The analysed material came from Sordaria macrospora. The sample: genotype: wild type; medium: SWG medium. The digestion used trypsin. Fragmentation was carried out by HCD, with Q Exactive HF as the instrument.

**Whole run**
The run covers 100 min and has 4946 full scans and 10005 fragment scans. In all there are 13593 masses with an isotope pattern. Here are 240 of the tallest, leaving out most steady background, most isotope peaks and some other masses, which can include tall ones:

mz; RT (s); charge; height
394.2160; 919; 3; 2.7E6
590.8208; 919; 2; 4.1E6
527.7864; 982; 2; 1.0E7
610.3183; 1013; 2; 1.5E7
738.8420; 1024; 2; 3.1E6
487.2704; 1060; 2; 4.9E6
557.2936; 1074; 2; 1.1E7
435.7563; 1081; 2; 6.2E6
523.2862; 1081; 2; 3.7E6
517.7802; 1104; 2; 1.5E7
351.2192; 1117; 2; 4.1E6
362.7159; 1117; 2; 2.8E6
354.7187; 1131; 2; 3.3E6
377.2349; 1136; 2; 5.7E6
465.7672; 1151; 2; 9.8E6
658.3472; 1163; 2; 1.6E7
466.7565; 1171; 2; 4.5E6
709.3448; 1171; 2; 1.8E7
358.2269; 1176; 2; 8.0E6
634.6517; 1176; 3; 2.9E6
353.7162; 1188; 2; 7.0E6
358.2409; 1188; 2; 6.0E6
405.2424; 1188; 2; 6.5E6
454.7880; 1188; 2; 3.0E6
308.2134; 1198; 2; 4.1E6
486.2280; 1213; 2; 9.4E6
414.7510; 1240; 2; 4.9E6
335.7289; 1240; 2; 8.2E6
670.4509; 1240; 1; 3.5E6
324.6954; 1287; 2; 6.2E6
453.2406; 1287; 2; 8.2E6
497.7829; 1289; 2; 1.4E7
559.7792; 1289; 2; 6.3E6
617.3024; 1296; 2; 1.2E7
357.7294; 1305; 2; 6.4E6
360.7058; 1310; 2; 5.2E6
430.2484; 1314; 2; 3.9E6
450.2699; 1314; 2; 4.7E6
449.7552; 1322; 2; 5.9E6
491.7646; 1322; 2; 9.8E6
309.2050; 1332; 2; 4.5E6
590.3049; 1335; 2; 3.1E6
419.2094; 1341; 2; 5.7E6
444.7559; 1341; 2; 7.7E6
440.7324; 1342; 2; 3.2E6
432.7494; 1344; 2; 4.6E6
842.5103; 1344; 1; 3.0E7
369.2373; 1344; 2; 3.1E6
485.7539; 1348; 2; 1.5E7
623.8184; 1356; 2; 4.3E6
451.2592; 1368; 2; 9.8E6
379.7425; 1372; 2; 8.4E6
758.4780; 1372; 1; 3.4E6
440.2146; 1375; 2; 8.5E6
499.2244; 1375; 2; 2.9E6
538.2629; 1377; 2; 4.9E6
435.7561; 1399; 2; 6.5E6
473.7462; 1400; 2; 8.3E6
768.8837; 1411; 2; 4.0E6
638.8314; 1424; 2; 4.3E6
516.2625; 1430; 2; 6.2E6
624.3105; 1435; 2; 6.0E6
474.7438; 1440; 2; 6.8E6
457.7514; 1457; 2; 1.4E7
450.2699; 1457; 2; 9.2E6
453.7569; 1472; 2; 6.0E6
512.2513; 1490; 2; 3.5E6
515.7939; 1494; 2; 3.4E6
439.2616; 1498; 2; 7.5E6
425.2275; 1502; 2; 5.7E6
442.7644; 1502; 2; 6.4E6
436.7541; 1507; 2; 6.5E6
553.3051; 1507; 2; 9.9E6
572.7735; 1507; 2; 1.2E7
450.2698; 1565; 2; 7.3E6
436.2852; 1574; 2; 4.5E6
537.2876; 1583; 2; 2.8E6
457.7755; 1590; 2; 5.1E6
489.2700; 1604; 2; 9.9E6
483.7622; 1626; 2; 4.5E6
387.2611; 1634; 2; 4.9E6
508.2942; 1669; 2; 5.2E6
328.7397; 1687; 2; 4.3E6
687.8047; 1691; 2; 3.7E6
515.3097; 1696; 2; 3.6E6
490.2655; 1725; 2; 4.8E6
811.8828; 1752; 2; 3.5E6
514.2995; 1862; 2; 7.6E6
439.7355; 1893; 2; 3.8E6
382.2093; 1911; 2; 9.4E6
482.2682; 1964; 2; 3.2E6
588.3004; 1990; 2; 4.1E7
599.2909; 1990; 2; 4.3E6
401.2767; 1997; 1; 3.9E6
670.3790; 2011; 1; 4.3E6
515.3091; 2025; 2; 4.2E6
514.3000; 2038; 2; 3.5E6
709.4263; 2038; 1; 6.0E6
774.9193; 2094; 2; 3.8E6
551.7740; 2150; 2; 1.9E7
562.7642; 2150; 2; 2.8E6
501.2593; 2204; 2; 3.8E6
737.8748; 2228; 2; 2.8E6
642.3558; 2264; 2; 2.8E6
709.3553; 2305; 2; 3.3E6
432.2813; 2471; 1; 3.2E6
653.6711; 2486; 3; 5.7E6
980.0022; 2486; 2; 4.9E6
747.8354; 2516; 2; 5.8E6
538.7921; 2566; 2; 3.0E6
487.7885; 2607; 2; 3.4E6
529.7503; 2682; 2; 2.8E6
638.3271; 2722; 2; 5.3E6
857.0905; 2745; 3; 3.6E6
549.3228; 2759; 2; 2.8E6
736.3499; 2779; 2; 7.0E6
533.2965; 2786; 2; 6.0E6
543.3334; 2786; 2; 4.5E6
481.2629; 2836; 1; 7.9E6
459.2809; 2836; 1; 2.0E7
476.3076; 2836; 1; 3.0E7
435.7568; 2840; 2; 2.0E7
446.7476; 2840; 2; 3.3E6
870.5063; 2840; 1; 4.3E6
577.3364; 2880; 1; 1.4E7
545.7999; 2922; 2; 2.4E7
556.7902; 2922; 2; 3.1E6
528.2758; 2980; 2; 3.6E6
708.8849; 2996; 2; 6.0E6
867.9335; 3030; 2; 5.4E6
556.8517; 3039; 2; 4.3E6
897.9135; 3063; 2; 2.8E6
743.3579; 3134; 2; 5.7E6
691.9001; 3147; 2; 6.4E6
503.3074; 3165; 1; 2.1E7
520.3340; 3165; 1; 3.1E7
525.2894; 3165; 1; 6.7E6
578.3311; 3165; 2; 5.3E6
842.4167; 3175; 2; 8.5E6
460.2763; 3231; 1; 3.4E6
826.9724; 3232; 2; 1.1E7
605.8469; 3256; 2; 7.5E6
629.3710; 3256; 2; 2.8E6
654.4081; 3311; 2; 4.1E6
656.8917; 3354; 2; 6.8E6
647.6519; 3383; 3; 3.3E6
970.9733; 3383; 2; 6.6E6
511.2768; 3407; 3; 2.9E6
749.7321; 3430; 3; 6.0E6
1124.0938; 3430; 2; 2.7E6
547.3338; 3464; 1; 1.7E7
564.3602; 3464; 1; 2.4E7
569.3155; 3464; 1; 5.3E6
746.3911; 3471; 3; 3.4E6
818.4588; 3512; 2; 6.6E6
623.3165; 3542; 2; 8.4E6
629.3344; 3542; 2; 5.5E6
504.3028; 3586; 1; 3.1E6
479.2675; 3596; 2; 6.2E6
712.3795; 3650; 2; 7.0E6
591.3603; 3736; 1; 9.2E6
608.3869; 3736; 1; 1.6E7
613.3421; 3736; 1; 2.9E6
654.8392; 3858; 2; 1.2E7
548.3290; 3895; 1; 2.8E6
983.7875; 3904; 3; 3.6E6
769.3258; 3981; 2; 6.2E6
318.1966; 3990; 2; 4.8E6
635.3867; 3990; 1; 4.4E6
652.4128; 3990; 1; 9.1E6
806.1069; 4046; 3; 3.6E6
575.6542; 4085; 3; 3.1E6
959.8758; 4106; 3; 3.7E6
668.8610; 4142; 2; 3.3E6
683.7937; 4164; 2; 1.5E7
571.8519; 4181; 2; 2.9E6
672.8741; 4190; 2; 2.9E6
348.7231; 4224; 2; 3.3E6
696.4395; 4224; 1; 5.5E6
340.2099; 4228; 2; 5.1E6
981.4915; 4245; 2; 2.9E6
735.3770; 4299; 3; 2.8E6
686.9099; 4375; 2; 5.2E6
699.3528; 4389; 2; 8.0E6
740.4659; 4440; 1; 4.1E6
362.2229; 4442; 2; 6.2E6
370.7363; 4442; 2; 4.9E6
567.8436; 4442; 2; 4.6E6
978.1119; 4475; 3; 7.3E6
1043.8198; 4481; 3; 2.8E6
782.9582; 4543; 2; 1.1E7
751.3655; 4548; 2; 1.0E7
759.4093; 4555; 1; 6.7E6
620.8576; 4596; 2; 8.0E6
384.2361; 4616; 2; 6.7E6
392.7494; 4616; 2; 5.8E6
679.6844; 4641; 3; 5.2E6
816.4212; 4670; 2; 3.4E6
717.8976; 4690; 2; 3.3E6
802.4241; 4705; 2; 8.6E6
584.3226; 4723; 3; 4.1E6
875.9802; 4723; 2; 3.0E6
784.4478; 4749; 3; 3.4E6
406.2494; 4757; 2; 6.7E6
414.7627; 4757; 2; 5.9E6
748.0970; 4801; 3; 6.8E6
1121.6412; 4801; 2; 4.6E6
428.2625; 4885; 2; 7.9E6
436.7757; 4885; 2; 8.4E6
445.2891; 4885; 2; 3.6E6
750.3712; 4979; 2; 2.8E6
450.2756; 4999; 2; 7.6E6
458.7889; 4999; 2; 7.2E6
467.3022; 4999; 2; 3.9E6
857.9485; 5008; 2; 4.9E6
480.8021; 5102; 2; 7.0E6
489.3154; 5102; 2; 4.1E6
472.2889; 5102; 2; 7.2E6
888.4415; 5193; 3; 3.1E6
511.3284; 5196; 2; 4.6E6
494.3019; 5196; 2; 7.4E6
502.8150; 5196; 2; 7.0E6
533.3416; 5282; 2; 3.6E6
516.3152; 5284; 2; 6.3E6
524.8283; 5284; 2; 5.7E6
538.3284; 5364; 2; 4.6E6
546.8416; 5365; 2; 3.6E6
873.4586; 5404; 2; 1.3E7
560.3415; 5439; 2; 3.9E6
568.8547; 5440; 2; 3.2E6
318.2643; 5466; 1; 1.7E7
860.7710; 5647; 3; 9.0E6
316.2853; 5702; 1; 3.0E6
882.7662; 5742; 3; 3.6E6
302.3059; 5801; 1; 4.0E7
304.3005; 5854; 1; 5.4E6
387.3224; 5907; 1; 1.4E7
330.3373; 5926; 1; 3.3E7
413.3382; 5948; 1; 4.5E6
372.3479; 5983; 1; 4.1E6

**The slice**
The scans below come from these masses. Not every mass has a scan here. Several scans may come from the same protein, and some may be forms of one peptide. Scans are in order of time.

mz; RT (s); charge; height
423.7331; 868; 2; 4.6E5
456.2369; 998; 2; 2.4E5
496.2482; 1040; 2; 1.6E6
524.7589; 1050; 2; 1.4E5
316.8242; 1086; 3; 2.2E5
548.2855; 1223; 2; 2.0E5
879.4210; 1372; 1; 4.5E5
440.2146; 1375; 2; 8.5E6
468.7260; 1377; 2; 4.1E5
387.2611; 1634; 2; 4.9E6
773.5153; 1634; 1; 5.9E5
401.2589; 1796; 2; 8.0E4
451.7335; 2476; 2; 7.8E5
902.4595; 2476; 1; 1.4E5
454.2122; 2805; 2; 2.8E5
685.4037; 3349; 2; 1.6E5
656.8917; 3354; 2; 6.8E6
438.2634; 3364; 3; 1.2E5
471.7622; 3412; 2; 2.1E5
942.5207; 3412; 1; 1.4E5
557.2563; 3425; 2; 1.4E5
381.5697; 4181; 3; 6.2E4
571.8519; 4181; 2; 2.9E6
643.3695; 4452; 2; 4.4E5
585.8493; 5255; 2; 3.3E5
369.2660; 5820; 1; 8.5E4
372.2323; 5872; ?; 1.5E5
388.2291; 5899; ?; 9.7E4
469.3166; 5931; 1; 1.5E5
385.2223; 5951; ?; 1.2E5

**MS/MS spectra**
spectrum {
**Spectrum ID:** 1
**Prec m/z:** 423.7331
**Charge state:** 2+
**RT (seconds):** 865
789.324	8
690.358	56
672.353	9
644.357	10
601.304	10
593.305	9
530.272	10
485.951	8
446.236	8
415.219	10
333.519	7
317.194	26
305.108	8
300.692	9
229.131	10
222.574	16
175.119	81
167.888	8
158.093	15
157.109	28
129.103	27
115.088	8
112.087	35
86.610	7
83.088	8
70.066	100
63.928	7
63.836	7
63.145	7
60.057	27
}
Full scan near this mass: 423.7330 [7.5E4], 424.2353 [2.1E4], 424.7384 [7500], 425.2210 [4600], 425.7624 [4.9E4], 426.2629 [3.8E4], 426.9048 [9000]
Call: RPFEAAR (99%)
Fragment assignments: 175.119: y1, 317.194: y3, 446.236: y4, 593.305: y5, 690.358: y6, 530.272: b4, 601.304: b5, 672.353: b6, 157.109: y1-H2O, 158.093: y1-NH3, 229.131: y2-NH3, 644.357: a6, 415.219: prec-NH3++, 70.066: imm(P), 112.087: imm(R-NH3)

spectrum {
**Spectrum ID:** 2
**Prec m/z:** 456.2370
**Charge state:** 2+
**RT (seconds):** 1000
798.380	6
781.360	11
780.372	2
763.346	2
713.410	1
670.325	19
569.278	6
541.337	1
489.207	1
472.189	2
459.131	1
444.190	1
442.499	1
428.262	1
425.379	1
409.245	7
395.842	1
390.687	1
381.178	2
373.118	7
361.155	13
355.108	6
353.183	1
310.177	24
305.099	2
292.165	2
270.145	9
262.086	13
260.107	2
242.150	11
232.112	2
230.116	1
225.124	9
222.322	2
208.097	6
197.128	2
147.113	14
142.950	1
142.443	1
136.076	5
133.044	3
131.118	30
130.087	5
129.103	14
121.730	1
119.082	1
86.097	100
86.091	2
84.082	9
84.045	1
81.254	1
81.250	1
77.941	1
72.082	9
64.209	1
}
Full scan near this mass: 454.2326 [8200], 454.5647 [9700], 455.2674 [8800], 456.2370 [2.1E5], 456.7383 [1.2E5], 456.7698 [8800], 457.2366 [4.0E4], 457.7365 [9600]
Call: LQTC[Carbamidomethyl]VYK (99%)
Fragment assignments: 147.113: y1, 310.177: y2, 409.245: y3, 569.278: y4, 670.325: y5, 798.380: y6, 242.150: b2, 129.103: y1-H2O, 130.087: y1-NH3, 292.165: y2-H2O, 780.372: y6-H2O, 781.360: y6-NH3, 390.687: y6-H2O++, 225.124: b2-NH3, 230.116: int QT, 232.112: int C[Carbamidomethyl]V-CO, 260.107: int C[Carbamidomethyl]V, 262.086: int TC[Carbamidomethyl], 361.155: int TC[Carbamidomethyl]V, 72.082: imm(V), 84.045: imm(Q-NH3), 84.082: imm(K-NH3), 86.097: imm(L/I), 133.044: imm(C(cam)), 136.076: imm(Y)

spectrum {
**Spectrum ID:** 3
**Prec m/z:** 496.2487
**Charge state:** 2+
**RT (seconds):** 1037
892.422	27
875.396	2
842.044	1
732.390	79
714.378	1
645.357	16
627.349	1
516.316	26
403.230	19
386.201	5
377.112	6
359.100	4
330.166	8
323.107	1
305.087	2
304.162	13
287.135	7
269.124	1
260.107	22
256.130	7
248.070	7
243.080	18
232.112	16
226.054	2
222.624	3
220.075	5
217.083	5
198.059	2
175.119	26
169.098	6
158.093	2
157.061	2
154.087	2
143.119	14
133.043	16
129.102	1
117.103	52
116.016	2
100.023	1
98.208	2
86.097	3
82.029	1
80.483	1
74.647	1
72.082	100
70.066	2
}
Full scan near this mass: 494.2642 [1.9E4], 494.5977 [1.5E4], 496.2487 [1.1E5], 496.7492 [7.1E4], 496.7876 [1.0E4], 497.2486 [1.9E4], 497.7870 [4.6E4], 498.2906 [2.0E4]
Call: VC[Carbamidomethyl]SELVER (99%)
Fragment assignments: 175.119: y1, 304.162: y2, 403.230: y3, 516.316: y4, 645.357: y5, 732.390: y6, 892.422: y7, 260.107: b2, 158.093: y1-NH3, 287.135: y2-NH3, 386.201: y3-NH3, 627.349: y5-H2O, 714.378: y6-H2O, 875.396: y7-NH3, 232.112: a2, 217.083: int SE, 220.075: int C[Carbamidomethyl]S-CO, 248.070: int C[Carbamidomethyl]S, 330.166: int SEL, 359.100: int C[Carbamidomethyl]SE-H2O, 377.112: int C[Carbamidomethyl]SE, 72.082: imm(V), 86.097: imm(L/I), 133.043: imm(C(cam))

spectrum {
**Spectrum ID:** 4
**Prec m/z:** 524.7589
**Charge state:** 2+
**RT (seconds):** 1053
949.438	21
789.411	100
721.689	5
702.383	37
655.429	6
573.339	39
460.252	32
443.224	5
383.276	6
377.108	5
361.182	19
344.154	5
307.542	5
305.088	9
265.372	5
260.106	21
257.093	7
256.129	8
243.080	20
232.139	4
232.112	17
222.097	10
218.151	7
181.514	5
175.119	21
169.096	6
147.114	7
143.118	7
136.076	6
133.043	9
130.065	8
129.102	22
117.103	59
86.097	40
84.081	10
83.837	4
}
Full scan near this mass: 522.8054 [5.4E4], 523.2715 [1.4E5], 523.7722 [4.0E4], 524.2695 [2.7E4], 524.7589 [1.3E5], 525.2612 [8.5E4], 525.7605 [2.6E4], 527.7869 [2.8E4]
Against scan 3, the neutral mass is about 57.02 Da heavier. Recurring here: that scan's b2 and y1. Moved by the same mass: that scan's y2 to 361.182, y3 to 460.252, y4 to 573.339, y5 to 702.383, y6 to 789.411.
Call: VC[Carbamidomethyl]SELVE[Carbamidomethyl]R (75%)
Fragment assignments: 175.119: y1, 361.182: y2, 460.252: y3, 573.339: y4, 702.383: y5, 789.411: y6, 949.438: y7, 260.106: b2, 344.154: y2-NH3, 443.224: y3-NH3, 232.112: a2, 86.097: imm(L/I), 133.043: imm(C(cam))

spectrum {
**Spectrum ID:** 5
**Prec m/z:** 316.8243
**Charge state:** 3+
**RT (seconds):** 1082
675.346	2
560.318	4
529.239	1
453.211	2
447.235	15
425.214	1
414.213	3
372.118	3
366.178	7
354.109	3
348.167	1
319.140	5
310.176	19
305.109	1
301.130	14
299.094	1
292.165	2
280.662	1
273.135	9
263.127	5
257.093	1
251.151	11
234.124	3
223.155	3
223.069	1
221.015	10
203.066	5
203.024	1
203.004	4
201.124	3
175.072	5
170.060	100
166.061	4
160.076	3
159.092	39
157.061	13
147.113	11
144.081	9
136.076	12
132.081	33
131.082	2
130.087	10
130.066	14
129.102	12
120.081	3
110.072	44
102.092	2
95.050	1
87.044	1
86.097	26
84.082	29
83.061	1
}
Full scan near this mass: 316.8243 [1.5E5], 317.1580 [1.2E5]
Call: WSDLHYK (99%)
Fragment assignments: 147.113: y1, 310.176: y2, 447.235: y3, 560.318: y4, 280.662: y4++, 675.346: y5, 129.102: y1-H2O, 130.087: y1-NH3, 292.165: y2-H2O, 366.178: int DLH, 414.213: int LHY, 453.211: int SDLH, 529.239: int DLHY, 84.082: imm(K-NH3), 86.097: imm(L/I), 110.072: imm(H), 136.076: imm(Y), 159.092: imm(W)

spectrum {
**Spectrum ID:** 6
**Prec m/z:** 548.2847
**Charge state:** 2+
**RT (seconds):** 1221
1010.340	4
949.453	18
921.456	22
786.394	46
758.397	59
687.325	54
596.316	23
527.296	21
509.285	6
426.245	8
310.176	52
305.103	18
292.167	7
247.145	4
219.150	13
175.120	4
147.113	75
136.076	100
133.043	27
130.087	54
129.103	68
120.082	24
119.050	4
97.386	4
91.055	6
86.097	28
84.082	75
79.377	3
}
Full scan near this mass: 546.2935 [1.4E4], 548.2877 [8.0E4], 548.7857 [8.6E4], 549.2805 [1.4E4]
Compared with scan 2, this peptide measures about 184.10 Da heavier. Recurring here: that scan's y1 and y2. Shifted by that mass: that scan's b2 to 426.245 (b3 here).
Call: [Formyl]-RLQTC[Carbamidomethyl]VYK (85%)
Fragment assignments: 147.113: y1, 310.176: y2, 426.245: b3, 527.296: b4, 687.325: b5, 786.394: b6, 949.453: b7, 129.103: y1-H2O, 130.087: y1-NH3, 292.167: y2-H2O, 509.285: b4-H2O, 758.397: a6, 921.456: a7, 84.082: imm(K-NH3), 86.097: imm(L/I), 133.043: imm(C(cam)), 136.076: imm(Y)

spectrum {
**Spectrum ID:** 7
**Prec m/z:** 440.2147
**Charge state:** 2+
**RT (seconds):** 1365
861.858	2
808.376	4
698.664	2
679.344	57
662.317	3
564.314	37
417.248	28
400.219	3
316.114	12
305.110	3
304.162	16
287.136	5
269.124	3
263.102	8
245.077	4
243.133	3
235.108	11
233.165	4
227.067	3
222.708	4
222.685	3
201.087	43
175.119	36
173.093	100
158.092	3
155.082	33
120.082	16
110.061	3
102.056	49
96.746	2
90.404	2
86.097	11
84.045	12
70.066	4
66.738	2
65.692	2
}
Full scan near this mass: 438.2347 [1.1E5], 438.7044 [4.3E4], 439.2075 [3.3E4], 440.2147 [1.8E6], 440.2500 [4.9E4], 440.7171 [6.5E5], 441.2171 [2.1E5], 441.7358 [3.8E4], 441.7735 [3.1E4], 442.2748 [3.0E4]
Call: AEDFLER (99%)
Fragment assignments: 175.119: y1, 304.162: y2, 417.248: y3, 564.314: y4, 679.344: y5, 201.087: b2, 316.114: b3, 158.092: y1-NH3, 287.136: y2-NH3, 400.219: y3-NH3, 662.317: y5-NH3, 173.093: a2, 227.067: int ED-H2O, 235.108: int DF-CO, 243.133: int LE, 245.077: int ED, 263.102: int DF, 84.045: imm(E-H2O), 86.097: imm(L/I), 102.056: imm(E), 120.082: imm(F)

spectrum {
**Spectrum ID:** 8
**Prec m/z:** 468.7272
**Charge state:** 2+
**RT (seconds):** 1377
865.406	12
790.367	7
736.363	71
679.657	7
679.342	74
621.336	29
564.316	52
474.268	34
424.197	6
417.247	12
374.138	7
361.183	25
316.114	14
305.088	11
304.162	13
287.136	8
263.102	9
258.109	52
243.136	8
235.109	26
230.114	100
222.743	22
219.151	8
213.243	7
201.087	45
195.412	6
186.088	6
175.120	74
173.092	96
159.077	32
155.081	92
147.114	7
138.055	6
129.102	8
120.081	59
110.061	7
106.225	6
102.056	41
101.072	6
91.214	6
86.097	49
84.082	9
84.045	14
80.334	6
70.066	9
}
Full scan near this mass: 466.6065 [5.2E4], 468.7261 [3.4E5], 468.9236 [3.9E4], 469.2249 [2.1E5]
Against scan 7, the neutral mass is about 57.02 Da heavier. Recurring here: scan 7's b2, b3 and y1. Shifted by that mass: scan 7's y2 to 361.183, y3 to 474.268, y4 to 621.336, y5 to 736.363.
Call: AEDFLE[Carbamidomethyl]R (50%); alternatively AE[Carbamidomethyl]DFLER (5%); alternatively AED[Carbamidomethyl]FLER (5%)
The site of the modification is ambiguous.
Fragment assignments (first sequence): 175.120: y1, 361.183: y2, 474.268: y3, 621.336: y4, 736.363: y5, 865.406: y6, 201.087: b2, 316.114: b3, 424.197: y6-H2O++, 173.092: a2, 235.109: int DF-CO, 263.102: int DF, 84.045: imm(E-H2O), 86.097: imm(L/I), 102.056: imm(E), 120.081: imm(F)

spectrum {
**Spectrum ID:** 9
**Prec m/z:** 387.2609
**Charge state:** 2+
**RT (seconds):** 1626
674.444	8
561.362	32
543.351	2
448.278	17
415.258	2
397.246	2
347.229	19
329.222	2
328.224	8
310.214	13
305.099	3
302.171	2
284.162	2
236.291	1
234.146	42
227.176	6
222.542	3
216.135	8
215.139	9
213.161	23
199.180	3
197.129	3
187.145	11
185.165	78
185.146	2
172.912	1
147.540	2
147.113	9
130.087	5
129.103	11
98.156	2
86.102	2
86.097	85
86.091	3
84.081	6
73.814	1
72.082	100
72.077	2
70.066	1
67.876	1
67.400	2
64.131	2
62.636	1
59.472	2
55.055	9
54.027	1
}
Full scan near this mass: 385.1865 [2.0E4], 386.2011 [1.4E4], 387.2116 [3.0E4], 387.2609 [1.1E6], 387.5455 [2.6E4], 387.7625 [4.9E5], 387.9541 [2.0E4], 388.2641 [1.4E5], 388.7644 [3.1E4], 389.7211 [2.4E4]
Call: VLLTLSK (99%)
Fragment assignments: 147.113: y1, 234.146: y2, 347.229: y3, 448.278: y4, 561.362: y5, 674.444: y6, 213.161: b2, 129.103: y1-H2O, 130.087: y1-NH3, 216.135: y2-H2O, 329.222: y3-H2O, 543.351: y5-H2O, 185.165: a2, 187.145: int LT-CO, 197.129: int LT-H2O, 199.180: int LL-CO, 215.139: int LT, 227.176: int LL, 284.162: int TLS-H2O, 302.171: int TLS, 310.214: int LLT-H2O, 328.224: int LLT, 415.258: int LTLS, 72.082: imm(V), 84.081: imm(K-NH3), 86.097: imm(L/I)

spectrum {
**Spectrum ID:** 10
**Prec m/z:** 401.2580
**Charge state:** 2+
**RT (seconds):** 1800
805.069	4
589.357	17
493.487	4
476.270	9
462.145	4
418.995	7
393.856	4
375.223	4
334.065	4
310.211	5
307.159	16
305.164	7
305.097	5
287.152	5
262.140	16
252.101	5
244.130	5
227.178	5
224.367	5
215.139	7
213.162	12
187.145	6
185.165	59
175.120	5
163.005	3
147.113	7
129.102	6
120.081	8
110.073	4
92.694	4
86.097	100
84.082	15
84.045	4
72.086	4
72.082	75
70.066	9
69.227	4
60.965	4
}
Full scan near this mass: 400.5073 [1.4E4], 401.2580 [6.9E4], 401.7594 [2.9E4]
Relative to scan 9, the neutral mass is about 27.99 Da heavier. The peaks in common include scan 9's b2 and y1. Shifted by that mass: that scan's y2 to 262.140, y3 to 375.223, y4 to 476.270, y5 to 589.357.
Call: VLLTLS[Formyl]K (90%)
Fragment assignments: 147.113: y1, 262.140: y2, 375.223: y3, 476.270: y4, 589.357: y5, 213.162: b2, 129.102: y1-H2O, 244.130: y2-H2O, 185.165: a2, 187.145: int LT-CO, 215.139: int LT, 227.178: int LL, 72.082: imm(V), 84.082: imm(K-NH3), 86.097: imm(L/I)

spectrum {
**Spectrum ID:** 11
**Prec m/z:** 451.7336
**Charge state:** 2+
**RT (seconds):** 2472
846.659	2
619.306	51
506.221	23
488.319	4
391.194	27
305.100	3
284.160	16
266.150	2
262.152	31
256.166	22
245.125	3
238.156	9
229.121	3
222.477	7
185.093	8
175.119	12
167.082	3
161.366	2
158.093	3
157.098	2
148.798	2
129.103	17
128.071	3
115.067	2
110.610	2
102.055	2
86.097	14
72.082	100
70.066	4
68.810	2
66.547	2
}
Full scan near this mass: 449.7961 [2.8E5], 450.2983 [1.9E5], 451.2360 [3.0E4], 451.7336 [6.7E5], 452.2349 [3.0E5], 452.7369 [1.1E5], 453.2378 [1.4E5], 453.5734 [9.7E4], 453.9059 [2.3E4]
Call: [Formyl]-VGVLDESR (90%)
Fragment assignments: 175.119: y1, 262.152: y2, 391.194: y3, 506.221: y4, 619.306: y5, 128.071: b1, 185.093: b2, 284.160: b3, 158.093: y1-NH3, 245.125: y2-NH3, 167.082: b2-H2O, 266.150: b3-H2O, 157.098: a2, 256.166: a3, 229.121: int LD, 72.082: imm(V), 86.097: imm(L/I), 102.055: imm(E)

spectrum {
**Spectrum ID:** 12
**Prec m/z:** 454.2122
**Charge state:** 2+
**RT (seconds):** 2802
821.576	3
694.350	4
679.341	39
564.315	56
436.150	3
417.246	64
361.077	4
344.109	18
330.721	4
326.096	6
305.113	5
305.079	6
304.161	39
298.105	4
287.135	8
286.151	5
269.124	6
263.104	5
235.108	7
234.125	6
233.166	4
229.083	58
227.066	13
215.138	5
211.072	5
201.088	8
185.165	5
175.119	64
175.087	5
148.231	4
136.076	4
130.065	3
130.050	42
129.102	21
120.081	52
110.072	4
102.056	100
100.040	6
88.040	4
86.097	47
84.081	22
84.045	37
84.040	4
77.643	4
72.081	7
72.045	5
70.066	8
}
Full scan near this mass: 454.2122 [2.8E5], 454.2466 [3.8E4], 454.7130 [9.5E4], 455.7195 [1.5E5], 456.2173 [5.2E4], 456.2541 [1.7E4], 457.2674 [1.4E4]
Against scan 7, this peptide measures about 28.00 Da heavier. The peaks in common include scan 7's y1, y2, y3, y4 and y5. Shifted by that mass: scan 7's b2 to 229.083, b3 to 344.109.
Call: [Formyl]-AEDFLER (85%)
Fragment assignments: 175.119: y1, 304.161: y2, 417.246: y3, 564.315: y4, 679.341: y5, 100.040: b1, 229.083: b2, 344.109: b3, 286.151: y2-H2O, 287.135: y2-NH3, 211.072: b2-H2O, 326.096: b3-H2O, 72.045: a1, 201.088: a2, 235.108: int DF-CO, 263.104: int DF, 84.045: imm(E-H2O), 86.097: imm(L/I), 88.040: imm(D), 102.056: imm(E), 120.081: imm(F)

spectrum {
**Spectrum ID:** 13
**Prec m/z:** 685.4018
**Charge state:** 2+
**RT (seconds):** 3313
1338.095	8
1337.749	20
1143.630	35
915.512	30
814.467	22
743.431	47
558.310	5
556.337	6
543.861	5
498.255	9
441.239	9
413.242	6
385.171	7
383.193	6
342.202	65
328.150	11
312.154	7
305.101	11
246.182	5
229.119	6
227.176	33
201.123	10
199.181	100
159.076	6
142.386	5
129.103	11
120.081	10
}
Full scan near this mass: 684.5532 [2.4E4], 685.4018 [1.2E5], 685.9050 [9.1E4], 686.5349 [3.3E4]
Call: LIDLTAPTE[Carbamidomethyl]IVK (70%)
Fragment assignments: 246.182: y2, 743.431: y6, 814.467: y7, 915.512: y8, 1143.630: y10, 227.176: b2, 342.202: b3, 556.337: b5, 129.103: y1-H2O, 199.181: a2, 201.123: int ID-CO, 229.119: int ID, 385.171: int PTE[Carbamidomethyl], 498.255: int PTE[Carbamidomethyl]I

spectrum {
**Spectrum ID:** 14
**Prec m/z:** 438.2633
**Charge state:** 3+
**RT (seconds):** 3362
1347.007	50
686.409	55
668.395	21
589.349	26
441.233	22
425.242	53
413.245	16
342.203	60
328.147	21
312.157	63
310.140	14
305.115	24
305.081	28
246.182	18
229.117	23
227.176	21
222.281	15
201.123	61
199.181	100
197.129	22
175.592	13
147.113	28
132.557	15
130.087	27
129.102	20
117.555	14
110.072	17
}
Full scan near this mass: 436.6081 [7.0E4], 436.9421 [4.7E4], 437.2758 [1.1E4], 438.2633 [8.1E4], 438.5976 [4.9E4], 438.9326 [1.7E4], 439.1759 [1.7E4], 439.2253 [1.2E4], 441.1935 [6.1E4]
Call: LIDLTAPTEIVK (99%)
Fragment assignments: 147.113: y1, 246.182: y2, 686.409: y6, 227.176: b2, 342.203: b3, 129.102: y1-H2O, 130.087: y1-NH3, 668.395: y6-H2O, 199.181: a2, 201.123: int ID-CO, 229.117: int ID, 441.233: int PTEI

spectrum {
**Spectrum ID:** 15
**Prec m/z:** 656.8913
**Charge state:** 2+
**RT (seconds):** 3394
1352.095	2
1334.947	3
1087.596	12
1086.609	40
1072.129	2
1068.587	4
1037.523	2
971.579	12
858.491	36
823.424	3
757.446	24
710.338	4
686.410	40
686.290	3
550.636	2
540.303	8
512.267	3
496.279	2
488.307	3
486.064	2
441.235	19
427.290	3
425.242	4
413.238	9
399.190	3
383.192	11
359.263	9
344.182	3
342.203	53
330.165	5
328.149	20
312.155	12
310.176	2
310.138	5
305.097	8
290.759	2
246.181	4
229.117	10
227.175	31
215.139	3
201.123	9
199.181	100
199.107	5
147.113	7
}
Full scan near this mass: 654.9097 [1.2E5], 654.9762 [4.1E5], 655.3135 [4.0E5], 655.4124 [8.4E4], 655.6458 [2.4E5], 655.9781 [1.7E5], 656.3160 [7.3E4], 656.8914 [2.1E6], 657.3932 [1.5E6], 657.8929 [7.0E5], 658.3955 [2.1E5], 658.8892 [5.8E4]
Same neutral mass as scan 14, in a different charge state. The peaks in common include that scan's b2, b3, y1, y2 and y6.
Call: LIDLTAPTEIVK (99%)
Fragment assignments: 147.113: y1, 246.181: y2, 359.263: y3, 488.307: y4, 686.410: y6, 757.446: y7, 858.491: y8, 971.579: y9, 1086.609: y10, 227.175: b2, 342.203: b3, 1068.587: y10-H2O, 199.181: a2, 199.107: int PT, 201.123: int ID-CO, 215.139: int LT, 229.117: int ID, 310.138: int PTE-H2O, 312.155: int DLT-H2O, 328.149: int PTE, 330.165: int DLT, 344.182: int TEI, 399.190: int APTE, 441.235: int PTEI, 540.303: int PTEIV

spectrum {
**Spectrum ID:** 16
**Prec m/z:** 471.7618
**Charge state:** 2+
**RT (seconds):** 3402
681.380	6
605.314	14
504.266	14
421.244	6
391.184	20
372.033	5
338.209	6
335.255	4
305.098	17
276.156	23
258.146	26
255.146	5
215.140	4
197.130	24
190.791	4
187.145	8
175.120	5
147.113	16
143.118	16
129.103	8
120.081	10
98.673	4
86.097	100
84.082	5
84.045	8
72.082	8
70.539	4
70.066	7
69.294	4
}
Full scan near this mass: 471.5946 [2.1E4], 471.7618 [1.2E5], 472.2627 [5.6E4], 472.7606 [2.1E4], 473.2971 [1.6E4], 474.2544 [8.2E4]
Call: [Gln->pyro-Glu]-QLLTLDEK (99%)
Fragment assignments: 147.113: y1, 276.156: y2, 391.184: y3, 504.266: y4, 605.314: y5, 338.209: b3, 129.103: y1-H2O, 258.146: y2-H2O, 421.244: b4-H2O, 84.045: a1, 197.130: a2, 187.145: int LT-CO, 215.140: int LT, 84.082: imm(K-NH3), 86.097: imm(L/I)

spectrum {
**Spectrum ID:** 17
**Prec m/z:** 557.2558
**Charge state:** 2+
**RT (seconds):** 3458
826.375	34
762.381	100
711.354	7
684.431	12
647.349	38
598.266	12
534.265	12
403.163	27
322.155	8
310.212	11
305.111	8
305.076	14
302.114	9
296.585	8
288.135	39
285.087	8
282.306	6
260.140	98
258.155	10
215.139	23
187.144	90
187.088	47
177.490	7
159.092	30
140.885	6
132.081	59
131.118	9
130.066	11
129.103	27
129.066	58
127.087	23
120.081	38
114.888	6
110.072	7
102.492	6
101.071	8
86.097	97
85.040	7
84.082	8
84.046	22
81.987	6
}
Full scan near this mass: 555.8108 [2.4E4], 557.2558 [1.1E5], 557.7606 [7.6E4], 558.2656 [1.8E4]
Call: TWDLFEM[Oxidation]R (98%)
Fragment assignments: 322.155: y2, 598.266: y4, 711.354: y5, 826.375: y6, 288.135: b2, 403.163: b3, 258.155: y2-CH4SO, 534.265: y4-CH4SO, 647.349: y5-CH4SO, 762.381: y6-CH4SO, 260.140: a2, 84.046: imm(E-H2O), 86.097: imm(L/I), 120.081: imm(F), 159.092: imm(W)

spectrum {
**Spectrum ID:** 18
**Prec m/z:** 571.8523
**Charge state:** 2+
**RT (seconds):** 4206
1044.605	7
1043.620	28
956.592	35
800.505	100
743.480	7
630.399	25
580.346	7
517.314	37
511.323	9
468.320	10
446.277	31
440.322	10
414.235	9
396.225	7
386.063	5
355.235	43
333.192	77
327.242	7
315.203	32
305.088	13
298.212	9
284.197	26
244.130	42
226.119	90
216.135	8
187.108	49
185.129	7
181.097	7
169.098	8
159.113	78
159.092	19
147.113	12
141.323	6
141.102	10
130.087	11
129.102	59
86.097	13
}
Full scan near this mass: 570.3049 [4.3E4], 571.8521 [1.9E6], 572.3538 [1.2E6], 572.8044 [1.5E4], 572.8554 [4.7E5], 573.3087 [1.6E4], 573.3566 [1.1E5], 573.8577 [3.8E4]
Call: VSGVGLLALWK (99%)
Fragment assignments: 147.113: y1, 333.192: y2, 446.277: y3, 517.314: y4, 630.399: y5, 743.480: y6, 800.505: y7, 956.592: y9, 1043.620: y10, 187.108: b2, 244.130: b3, 129.102: y1-H2O, 130.087: y1-NH3, 169.098: b2-H2O, 226.119: b3-H2O, 159.113: a2, 216.135: a3, 185.129: int LA, 284.197: int GLL, 298.212: int LLA, 355.235: int GLLA, 86.097: imm(L/I), 159.092: imm(W)

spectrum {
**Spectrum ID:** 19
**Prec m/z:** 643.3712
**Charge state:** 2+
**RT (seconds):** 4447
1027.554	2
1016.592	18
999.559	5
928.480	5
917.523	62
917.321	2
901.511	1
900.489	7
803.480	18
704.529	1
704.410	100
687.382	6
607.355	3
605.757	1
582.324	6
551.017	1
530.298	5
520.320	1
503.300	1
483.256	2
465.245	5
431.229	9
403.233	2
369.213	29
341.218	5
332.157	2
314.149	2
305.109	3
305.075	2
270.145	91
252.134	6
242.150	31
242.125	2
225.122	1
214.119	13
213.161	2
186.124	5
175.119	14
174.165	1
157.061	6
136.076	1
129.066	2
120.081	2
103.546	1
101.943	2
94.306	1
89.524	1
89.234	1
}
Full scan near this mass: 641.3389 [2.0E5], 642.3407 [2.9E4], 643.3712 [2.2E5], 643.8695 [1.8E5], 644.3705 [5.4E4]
Call: [Formyl]-QIVNVPSFVVR (90%)
Fragment assignments: 175.119: y1, 520.320: y4, 607.355: y5, 704.410: y6, 803.480: y7, 917.523: y8, 1016.592: y9, 157.061: b1, 270.145: b2, 369.213: b3, 483.256: b4, 582.324: b5, 503.300: y4-NH3, 687.382: y6-NH3, 900.489: y8-NH3, 999.559: y9-NH3, 252.134: b2-H2O, 465.245: b4-H2O, 129.066: a1, 242.150: a2, 341.218: a3, 186.124: int VN-CO, 213.161: int IV, 214.119: int VN, 431.229: int VPSF, 530.298: int PSFVV, 120.081: imm(F)

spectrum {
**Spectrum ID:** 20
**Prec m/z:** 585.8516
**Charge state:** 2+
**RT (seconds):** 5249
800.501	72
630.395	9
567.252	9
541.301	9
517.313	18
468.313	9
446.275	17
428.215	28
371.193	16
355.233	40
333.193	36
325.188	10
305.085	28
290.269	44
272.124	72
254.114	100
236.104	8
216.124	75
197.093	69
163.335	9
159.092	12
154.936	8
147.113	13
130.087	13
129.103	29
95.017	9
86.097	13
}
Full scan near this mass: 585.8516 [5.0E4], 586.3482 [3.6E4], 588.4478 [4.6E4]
Relative to scan 18, this peptide measures about 28.00 Da heavier. Shared peaks include scan 18's y1, y2, y3, y4, y5 and y7. Shifted by that mass: scan 18's b3 to 272.124.
Call: [Formyl]-VSGVGLLALWK (90%)
Fragment assignments: 147.113: y1, 333.193: y2, 446.275: y3, 517.313: y4, 630.395: y5, 800.501: y7, 272.124: b3, 371.193: b4, 428.215: b5, 541.301: b6, 129.103: y1-H2O, 130.087: y1-NH3, 197.093: b2-H2O, 254.114: b3-H2O, 355.233: int GLLA, 86.097: imm(L/I), 159.092: imm(W)

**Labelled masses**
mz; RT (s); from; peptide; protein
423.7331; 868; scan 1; RPFEAAR; 40S ribosomal protein S9 (A0A8S8ZKU2)
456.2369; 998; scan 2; LQTC[Carbamidomethyl]VYK; 40S ribosomal protein S9 (A0A8S8ZKU2)
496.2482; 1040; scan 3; VC[Carbamidomethyl]SELVER; Small ribosomal subunit protein uS10 domain-containing protein (A0A8S8ZYX1)
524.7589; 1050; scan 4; VC[Carbamidomethyl]SELVE[Carbamidomethyl]R (uncertain); Small ribosomal subunit protein uS10 domain-containing protein (A0A8S8ZYX1), if the peptide is right
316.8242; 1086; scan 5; WSDLHYK; 40S ribosomal protein S23 (A0A8S8ZYY4)
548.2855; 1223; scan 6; [Formyl]-RLQTC[Carbamidomethyl]VYK; 40S ribosomal protein S9 (A0A8S8ZKU2)
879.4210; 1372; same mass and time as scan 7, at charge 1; AEDFLER; 40S ribosomal protein S9 (A0A8S8ZKU2)
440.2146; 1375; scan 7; AEDFLER; 40S ribosomal protein S9 (A0A8S8ZKU2)
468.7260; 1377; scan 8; AEDFLE[Carbamidomethyl]R (uncertain); 40S ribosomal protein S9 (A0A8S8ZKU2), if the peptide is right
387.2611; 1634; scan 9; VLLTLSK; 40S ribosomal protein S9 (A0A8S8ZKU2)
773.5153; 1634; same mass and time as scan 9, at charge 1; VLLTLSK; 40S ribosomal protein S9 (A0A8S8ZKU2)
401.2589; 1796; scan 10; VLLTLS[Formyl]K; 40S ribosomal protein S9 (A0A8S8ZKU2)
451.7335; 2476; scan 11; [Formyl]-VGVLDESR; 40S ribosomal protein S9 (A0A8S8ZKU2)
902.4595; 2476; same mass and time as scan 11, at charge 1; [Formyl]-VGVLDESR; 40S ribosomal protein S9 (A0A8S8ZKU2)
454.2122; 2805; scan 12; [Formyl]-AEDFLER; 40S ribosomal protein S9 (A0A8S8ZKU2)
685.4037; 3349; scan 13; LIDLTAPTE[Carbamidomethyl]IVK (uncertain); Small ribosomal subunit protein uS10 domain-containing protein (A0A8S8ZYX1), if the peptide is right
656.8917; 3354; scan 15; LIDLTAPTEIVK; Small ribosomal subunit protein uS10 domain-containing protein (A0A8S8ZYX1)
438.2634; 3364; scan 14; LIDLTAPTEIVK; Small ribosomal subunit protein uS10 domain-containing protein (A0A8S8ZYX1)
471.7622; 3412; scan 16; [Gln->pyro-Glu]-QLLTLDEK; 40S ribosomal protein S9 (A0A8S8ZKU2)
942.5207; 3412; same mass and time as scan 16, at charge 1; [Gln->pyro-Glu]-QLLTLDEK; 40S ribosomal protein S9 (A0A8S8ZKU2)
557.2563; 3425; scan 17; TWDLFEM[Oxidation]R; Small ribosomal subunit protein uS10 domain-containing protein (A0A8S8ZYX1)
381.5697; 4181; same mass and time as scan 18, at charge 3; VSGVGLLALWK; 40S ribosomal protein S23 (A0A8S8ZYY4)
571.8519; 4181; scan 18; VSGVGLLALWK; 40S ribosomal protein S23 (A0A8S8ZYY4)
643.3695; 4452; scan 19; [Formyl]-QIVNVPSFVVR; 40S ribosomal protein S9 (A0A8S8ZKU2)
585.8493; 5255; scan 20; [Formyl]-VSGVGLLALWK; 40S ribosomal protein S23 (A0A8S8ZYY4)
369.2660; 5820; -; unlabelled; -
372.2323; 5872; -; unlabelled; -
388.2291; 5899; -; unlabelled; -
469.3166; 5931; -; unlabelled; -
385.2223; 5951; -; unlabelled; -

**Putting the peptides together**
- Scans 1, 2, 6, 7, 9, 10, 11, 12, 16 and 19: 8 peptides of 40S ribosomal protein S9 (SMACR_05394, A0A8S8ZKU2). These scans cover residues 15-21, 43-49, 56-63, 81-88, 99-113 and 137-147 of its 190 residues. Scan 8 may belong here too.
- Scans 3, 14, 15 and 17: 3 peptides of Small ribosomal subunit protein uS10 domain-containing protein (SMACR_05897, A0A8S8ZYX1). These scans cover residues 137-144, 178-185 and 190-201 of its 219 residues. Scans 4 and 13 may belong here too.
- Scans 5, 18 and 20: 2 peptides of 40S ribosomal protein S23 (SMACR_02312, A0A8S8ZYY4). These scans cover residues 24-30 and 127-137 of its 145 residues.